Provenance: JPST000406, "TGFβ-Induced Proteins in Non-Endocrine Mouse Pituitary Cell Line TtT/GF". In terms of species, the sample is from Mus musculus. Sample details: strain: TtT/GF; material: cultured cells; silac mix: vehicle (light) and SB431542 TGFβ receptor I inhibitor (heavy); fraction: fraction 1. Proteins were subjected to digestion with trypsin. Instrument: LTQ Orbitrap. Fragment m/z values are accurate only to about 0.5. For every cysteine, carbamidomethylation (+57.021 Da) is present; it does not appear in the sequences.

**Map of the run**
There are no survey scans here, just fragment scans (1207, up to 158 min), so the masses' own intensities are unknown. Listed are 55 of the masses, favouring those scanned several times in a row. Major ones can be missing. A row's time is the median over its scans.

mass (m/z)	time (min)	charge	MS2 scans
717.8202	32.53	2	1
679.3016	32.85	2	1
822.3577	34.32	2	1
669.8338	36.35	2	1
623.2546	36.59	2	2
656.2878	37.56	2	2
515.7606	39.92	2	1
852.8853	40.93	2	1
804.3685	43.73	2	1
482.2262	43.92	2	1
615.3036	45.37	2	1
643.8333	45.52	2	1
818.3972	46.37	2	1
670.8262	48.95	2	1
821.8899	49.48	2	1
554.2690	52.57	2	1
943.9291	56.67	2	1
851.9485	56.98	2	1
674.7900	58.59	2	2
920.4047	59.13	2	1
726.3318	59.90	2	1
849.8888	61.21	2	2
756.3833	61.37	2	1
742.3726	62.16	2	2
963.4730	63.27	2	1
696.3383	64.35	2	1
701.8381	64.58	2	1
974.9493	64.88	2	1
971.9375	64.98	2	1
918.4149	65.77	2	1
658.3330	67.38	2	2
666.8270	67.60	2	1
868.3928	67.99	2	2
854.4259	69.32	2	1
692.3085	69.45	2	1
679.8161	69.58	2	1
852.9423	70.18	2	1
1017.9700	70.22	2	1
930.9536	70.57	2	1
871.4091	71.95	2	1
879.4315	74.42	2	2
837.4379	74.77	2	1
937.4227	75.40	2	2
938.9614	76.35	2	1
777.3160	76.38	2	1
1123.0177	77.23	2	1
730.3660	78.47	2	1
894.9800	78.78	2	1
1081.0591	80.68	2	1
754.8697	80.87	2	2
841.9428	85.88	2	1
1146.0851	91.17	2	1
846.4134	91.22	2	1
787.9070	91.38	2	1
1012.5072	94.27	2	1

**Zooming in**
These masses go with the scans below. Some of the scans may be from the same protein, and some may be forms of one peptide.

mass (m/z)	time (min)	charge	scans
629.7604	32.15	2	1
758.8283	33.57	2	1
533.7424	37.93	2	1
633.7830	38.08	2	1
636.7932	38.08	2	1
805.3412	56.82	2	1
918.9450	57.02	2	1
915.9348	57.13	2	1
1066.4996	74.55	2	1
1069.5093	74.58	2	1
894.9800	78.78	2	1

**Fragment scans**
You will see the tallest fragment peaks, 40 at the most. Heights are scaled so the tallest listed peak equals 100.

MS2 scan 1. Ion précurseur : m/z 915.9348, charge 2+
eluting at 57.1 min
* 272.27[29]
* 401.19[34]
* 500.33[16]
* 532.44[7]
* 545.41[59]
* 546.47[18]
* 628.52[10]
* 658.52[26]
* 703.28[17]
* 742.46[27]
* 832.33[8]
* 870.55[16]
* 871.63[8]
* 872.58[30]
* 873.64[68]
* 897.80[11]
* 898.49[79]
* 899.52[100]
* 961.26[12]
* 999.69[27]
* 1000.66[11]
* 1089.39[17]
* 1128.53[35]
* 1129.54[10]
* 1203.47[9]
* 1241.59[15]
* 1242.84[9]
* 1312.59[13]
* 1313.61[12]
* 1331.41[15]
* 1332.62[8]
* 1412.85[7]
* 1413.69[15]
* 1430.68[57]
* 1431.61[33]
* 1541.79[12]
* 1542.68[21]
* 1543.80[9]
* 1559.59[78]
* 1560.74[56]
Proposed peptide: DAGFQALEEQNQVEPR (confidence 99%)
Marked peaks: 272.27 -> y2; 401.19 -> y3; 500.33 -> y4; 628.52 -> y5; 703.28 -> b7; 742.46 -> y6; 832.33 -> b8; 870.55 -> y7; 871.63 -> y7 13C; 961.26 -> b9; 999.69 -> y8; 1000.66 -> y8 13C; 1089.39 -> b10; 1128.53 -> y9; 1129.54 -> y9 13C; 1203.47 -> b11; 1241.59 -> y10; 1312.59 -> y11; 1331.41 -> b12; 1412.85 -> b13-H2O; 1413.69 -> b13-NH3; 1430.68 -> b13; 1431.61 -> b13 13C; 1541.79 -> b14-H2O; 1542.68 -> b14-NH3; 1543.80 -> b14-NH3 13C; 1559.59 -> b14; 1560.74 -> b14 13C

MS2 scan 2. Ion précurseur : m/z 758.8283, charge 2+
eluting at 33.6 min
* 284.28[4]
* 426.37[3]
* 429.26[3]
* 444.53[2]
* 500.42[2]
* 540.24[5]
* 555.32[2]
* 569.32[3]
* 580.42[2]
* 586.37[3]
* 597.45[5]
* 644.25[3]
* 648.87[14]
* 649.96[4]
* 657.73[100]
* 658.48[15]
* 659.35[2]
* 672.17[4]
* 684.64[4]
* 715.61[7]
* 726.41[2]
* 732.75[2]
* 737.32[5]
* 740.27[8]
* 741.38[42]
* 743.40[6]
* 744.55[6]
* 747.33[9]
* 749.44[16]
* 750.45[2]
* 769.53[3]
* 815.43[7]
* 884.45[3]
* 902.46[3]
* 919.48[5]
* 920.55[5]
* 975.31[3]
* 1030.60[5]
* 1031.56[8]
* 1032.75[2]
Proposed peptide: DSPGETDAFGNSEGK[+6.0201] (confidence 99%)
Marked peaks: 426.37 -> y4; 540.24 -> y5; 569.32 -> b6-H2O; 580.42 -> y6-NH3; 597.45 -> y6; 648.87 -> y13-H2O(2+); 657.73 -> y13(2+); 726.41 -> y7-H2O; 744.55 -> y7; 749.44 -> p-H2O(2+); 815.43 -> y8; 902.46 -> b9-H2O; 1031.56 -> y10; 1032.75 -> y10 13C

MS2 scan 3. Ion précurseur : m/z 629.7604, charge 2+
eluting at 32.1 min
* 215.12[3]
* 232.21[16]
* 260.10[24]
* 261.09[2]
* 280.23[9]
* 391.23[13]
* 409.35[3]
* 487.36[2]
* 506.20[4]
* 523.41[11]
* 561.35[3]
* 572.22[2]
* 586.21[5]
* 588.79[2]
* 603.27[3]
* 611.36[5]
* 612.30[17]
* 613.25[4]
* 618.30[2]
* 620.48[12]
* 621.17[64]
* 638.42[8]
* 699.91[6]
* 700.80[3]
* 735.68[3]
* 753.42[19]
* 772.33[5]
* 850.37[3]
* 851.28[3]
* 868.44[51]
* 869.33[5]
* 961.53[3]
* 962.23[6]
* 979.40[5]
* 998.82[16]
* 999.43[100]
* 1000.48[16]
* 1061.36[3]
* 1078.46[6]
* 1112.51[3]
Proposed peptide: CVMDDDNEVR[+6.0201] (confidence 99%)
Marked peaks: 232.21 -> a2; 260.10 -> b2; 280.23 -> y2; 391.23 -> b3; 409.35 -> y3; 506.20 -> b4; 523.41 -> y4; 603.27 -> b5-H2O; 638.42 -> y5; 753.42 -> y6; 850.37 -> b7; 868.44 -> y7; 869.33 -> y7 13C; 979.40 -> b8; 999.43 -> y8; 1000.48 -> y8 13C; 1061.36 -> b9-NH3; 1078.46 -> b9

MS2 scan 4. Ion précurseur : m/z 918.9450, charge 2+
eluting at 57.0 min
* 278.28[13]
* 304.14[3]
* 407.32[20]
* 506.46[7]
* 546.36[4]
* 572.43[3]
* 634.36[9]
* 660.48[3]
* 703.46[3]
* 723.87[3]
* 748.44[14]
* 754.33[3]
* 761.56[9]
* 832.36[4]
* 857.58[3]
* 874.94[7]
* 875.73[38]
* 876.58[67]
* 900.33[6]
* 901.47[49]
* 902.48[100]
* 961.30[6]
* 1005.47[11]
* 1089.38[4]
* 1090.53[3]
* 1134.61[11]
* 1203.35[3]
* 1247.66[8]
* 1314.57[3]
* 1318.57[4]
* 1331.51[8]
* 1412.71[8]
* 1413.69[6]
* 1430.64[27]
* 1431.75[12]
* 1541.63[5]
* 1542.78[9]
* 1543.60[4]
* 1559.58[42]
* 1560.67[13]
Compared with scan 1, the neutral mass is about 6.02 Da heavier. The peaks in common include that scan's b7, b8, b9, b10, b11, b12, b13 and b14. Moved by the same mass: scan 1's y2 to 278.28, y3 to 407.32, y4 to 506.46, y5 to 634.36, y6 to 748.44.
Proposed peptide: DAGFQALEEQNQVEPR[+6.0201] (confidence 99%)
Marked peaks: 278.28 -> y2; 407.32 -> y3; 506.46 -> y4; 572.43 -> b6-H2O; 634.36 -> y5; 703.46 -> b7; 723.87 -> y12(2+); 748.44 -> y6; 832.36 -> b8; 876.58 -> y7; 961.30 -> b9; 1005.47 -> y8; 1089.38 -> b10; 1090.53 -> b10 13C; 1134.61 -> y9; 1203.35 -> b11; 1247.66 -> y10; 1314.57 -> b12-NH3; 1318.57 -> y11; 1331.51 -> b12; 1412.71 -> b13-H2O; 1430.64 -> b13; 1431.75 -> b13 13C; 1541.63 -> b14-H2O; 1542.78 -> b14-NH3; 1543.60 -> b14-NH3 13C; 1559.58 -> b14; 1560.67 -> b14 13C

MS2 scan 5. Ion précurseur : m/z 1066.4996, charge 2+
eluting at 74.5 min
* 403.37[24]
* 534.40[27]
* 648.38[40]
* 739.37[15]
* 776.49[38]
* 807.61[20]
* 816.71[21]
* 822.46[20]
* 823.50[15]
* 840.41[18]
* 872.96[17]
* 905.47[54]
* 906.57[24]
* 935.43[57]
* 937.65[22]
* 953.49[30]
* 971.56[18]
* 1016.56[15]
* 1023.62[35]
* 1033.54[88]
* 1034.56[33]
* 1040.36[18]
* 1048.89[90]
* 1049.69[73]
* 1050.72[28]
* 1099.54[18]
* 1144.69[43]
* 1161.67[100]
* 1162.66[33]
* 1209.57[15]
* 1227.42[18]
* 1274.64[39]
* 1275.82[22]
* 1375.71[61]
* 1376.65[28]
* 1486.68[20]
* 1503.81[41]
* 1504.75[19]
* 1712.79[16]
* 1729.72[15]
Proposed peptide: EEELQQTLQQEQNMLDR (confidence 99%)
Marked peaks: 403.37 -> y3; 534.40 -> y4; 648.38 -> y5; 739.37 -> b6-H2O; 776.49 -> y6; 807.61 -> y13-H2O(2+); 816.71 -> y13(2+); 840.41 -> b7-H2O; 872.96 -> y14(2+); 905.47 -> y7; 906.57 -> y7 13C; 937.65 -> y15(2+); 953.49 -> b8-H2O; 971.56 -> b8; 1016.56 -> y8-NH3; 1033.54 -> y8; 1034.56 -> y8 13C; 1099.54 -> b9; 1161.67 -> y9; 1162.66 -> y9 13C; 1209.57 -> b10-H2O; 1274.64 -> y10; 1275.82 -> y10 13C; 1375.71 -> y11; 1376.65 -> y11 13C; 1486.68 -> y12-NH3; 1503.81 -> y12; 1504.75 -> y12 13C; 1712.79 -> b14-NH3; 1729.72 -> b14

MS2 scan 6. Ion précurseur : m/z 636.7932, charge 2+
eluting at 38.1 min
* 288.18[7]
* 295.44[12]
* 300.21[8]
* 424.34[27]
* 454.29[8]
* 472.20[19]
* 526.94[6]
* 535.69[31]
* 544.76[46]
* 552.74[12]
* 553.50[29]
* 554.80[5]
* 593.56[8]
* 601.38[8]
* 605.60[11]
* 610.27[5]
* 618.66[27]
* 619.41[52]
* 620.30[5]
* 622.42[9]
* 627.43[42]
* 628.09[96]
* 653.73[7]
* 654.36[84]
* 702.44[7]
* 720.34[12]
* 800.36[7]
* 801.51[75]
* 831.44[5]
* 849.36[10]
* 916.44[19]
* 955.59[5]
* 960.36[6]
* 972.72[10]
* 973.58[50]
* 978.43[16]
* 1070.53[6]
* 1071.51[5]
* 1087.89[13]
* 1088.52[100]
Proposed peptide: ALDGDFTEENR[+6.0201] (confidence 99%)
Marked peaks: 295.44 -> y2; 300.21 -> b3; 424.34 -> y3; 454.29 -> b5-H2O; 472.20 -> b5; 544.76 -> y9(2+); 553.50 -> y4; 619.41 -> b6; 620.30 -> b6 13C; 628.09 -> p-H2O(2+); 654.36 -> y5; 702.44 -> b7-H2O; 720.34 -> b7; 801.51 -> y6; 831.44 -> b8-H2O; 849.36 -> b8; 916.44 -> y7; 955.59 -> y8-H2O; 960.36 -> b9-H2O; 973.58 -> y8; 978.43 -> b9; 1070.53 -> y9-H2O; 1088.52 -> y9

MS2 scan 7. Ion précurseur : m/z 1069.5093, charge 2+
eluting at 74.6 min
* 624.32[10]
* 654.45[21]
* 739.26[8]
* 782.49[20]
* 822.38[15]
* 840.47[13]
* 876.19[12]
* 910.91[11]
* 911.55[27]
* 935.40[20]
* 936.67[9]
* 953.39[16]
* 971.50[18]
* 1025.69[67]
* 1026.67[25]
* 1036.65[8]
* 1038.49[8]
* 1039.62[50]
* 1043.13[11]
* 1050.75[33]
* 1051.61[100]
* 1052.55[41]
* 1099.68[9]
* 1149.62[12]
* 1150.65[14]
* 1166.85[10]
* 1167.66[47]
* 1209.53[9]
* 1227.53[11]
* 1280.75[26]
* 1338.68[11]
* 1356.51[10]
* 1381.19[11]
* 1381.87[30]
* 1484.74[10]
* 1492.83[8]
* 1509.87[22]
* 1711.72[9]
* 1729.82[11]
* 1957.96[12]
Against scan 5, this peptide measures about 6.02 Da heavier. The peaks in common include scan 5's b8, b9 and b14. Shifted by that mass: scan 5's y5 to 654.45, y6 to 782.49, y7 to 911.55, y8 to 1039.62, y9 to 1167.66.
Proposed peptide: EEELQQTLQQEQNMLDR[+6.0201] (confidence 99%)
Marked peaks: 654.45 -> y5; 782.49 -> y6; 840.47 -> b7-H2O; 876.19 -> y14(2+); 911.55 -> y7; 971.50 -> b8; 1039.62 -> y8; 1099.68 -> b9; 1149.62 -> y9-H2O; 1150.65 -> y9-NH3; 1167.66 -> y9; 1280.75 -> y10; 1338.68 -> b11-H2O; 1381.87 -> y11; 1484.74 -> b12; 1492.83 -> y12-NH3; 1509.87 -> y12; 1729.82 -> b14; 1957.96 -> b16

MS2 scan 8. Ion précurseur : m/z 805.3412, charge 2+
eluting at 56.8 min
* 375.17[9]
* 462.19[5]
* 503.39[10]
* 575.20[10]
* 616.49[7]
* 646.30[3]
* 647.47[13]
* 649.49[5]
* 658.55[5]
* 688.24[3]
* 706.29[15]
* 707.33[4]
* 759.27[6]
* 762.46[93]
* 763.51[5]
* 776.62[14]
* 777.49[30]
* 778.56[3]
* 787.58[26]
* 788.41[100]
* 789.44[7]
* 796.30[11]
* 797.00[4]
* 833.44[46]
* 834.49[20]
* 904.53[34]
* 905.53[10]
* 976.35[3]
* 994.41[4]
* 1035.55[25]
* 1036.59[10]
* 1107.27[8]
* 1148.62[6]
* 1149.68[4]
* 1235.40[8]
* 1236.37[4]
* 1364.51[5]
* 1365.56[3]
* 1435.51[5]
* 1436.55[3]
Proposed peptide: DCDALMAGCLQEAR (confidence 99%)
Marked peaks: 375.17 -> y3; 462.19 -> b4; 503.39 -> y4; 575.20 -> b5; 616.49 -> y5; 688.24 -> b6-H2O; 706.29 -> b6; 707.33 -> b6 13C; 776.62 -> y6; 777.49 -> b7; 778.56 -> b7 13C; 796.30 -> p-H2O(2+); 833.44 -> y7; 904.53 -> y8; 905.53 -> y8 13C; 976.35 -> b9-H2O; 994.41 -> b9; 1035.55 -> y9; 1036.59 -> y9 13C; 1148.62 -> y10; 1149.68 -> y10 13C; 1235.40 -> b11; 1236.37 -> b11 13C; 1364.51 -> b12; 1365.56 -> b12 13C; 1435.51 -> b13; 1436.55 -> b13 13C

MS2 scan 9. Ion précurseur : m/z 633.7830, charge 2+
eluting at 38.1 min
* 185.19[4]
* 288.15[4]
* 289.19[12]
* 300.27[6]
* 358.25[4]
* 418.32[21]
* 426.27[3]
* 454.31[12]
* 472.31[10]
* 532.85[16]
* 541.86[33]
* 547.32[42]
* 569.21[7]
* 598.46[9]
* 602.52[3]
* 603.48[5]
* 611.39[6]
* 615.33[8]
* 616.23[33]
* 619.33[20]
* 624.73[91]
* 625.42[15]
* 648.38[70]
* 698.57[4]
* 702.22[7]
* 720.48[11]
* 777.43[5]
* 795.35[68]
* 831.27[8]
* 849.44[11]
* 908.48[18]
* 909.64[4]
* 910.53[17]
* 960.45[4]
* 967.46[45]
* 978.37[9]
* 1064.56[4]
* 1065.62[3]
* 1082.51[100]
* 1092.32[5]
Compared with scan 6, this peptide measures about 6.02 Da lighter. Shared peaks include that scan's b3, b5, b6, b7, b8 and b9. Moved by the same mass: that scan's y2 to 289.19, y3 to 418.32, y4 to 547.32, y5 to 648.38, y6 to 795.35.
Proposed peptide: ALDGDFTEENR (confidence 99%)
Marked peaks: 185.19 -> b2; 289.19 -> y2; 300.27 -> b3; 418.32 -> y3; 454.31 -> b5-H2O; 472.31 -> b5; 532.85 -> y9-H2O(2+); 541.86 -> y9(2+); 547.32 -> y4; 598.46 -> y10(2+); 619.33 -> b6; 624.73 -> p-H2O(2+); 648.38 -> y5; 720.48 -> b7; 777.43 -> y6-H2O; 795.35 -> y6; 849.44 -> b8; 910.53 -> y7; 960.45 -> b9-H2O; 967.46 -> y8; 978.37 -> b9; 1082.51 -> y9

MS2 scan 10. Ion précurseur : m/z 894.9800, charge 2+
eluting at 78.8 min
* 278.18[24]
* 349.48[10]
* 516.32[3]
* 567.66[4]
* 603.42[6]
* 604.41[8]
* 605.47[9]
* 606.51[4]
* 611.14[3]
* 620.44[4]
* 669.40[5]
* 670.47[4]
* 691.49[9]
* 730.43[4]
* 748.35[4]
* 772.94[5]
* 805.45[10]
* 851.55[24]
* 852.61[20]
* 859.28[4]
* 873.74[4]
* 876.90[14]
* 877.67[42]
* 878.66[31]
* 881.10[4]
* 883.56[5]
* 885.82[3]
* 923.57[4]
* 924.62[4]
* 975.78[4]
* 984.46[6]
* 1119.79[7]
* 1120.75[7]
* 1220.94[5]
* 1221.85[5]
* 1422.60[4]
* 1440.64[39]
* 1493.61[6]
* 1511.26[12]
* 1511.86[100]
Proposed peptide: unidentified

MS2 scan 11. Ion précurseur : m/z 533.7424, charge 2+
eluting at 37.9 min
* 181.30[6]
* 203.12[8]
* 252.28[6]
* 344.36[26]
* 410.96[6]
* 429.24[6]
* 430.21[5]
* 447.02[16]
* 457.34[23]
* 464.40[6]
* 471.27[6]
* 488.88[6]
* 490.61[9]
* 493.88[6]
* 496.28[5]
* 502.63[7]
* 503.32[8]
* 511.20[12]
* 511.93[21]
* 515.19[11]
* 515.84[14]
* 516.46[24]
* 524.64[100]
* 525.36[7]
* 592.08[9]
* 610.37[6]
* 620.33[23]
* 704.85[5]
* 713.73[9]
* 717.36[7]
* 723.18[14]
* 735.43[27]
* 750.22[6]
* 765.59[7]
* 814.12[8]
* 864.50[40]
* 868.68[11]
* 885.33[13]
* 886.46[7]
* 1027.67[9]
Proposed peptide: SDEDYLYR[+6.0201] (confidence 99%)
Marked peaks: 181.30 -> y1; 203.12 -> b2; 344.36 -> y2; 429.24 -> b4-H2O; 447.02 -> b4; 457.34 -> y3; 490.61 -> y7(2+); 524.64 -> p-H2O(2+); 592.08 -> b5-H2O; 610.37 -> b5; 620.33 -> y4; 717.36 -> y5-H2O; 723.18 -> b6; 735.43 -> y5; 864.50 -> y6

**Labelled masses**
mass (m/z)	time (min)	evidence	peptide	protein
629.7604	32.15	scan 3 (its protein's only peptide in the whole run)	CVMDDDNEVR[+6.0201]	Copg1 (rests on one peptide)
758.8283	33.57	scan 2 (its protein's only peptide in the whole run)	DSPGETDAFGNSEGK[+6.0201]	Gls (rests on one peptide)
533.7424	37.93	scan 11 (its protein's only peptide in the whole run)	SDEDYLYR[+6.0201]	Por (rests on one peptide)
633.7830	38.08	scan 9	ALDGDFTEENR	Tln1
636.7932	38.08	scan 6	ALDGDFTEENR[+6.0201]	Tln1
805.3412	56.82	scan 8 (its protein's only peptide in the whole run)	DCDALMAGCLQEAR	Cdkn1a (rests on one peptide)
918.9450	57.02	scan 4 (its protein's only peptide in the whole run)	DAGFQALEEQNQVEPR[+6.0201]	Golim4 (rests on one peptide)
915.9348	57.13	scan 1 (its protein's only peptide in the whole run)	DAGFQALEEQNQVEPR	Golim4 (rests on one peptide)
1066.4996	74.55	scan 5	EEELQQTLQQEQNMLDR	Plec
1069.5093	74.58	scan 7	EEELQQTLQQEQNMLDR[+6.0201]	Plec
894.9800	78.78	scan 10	unlabelled	-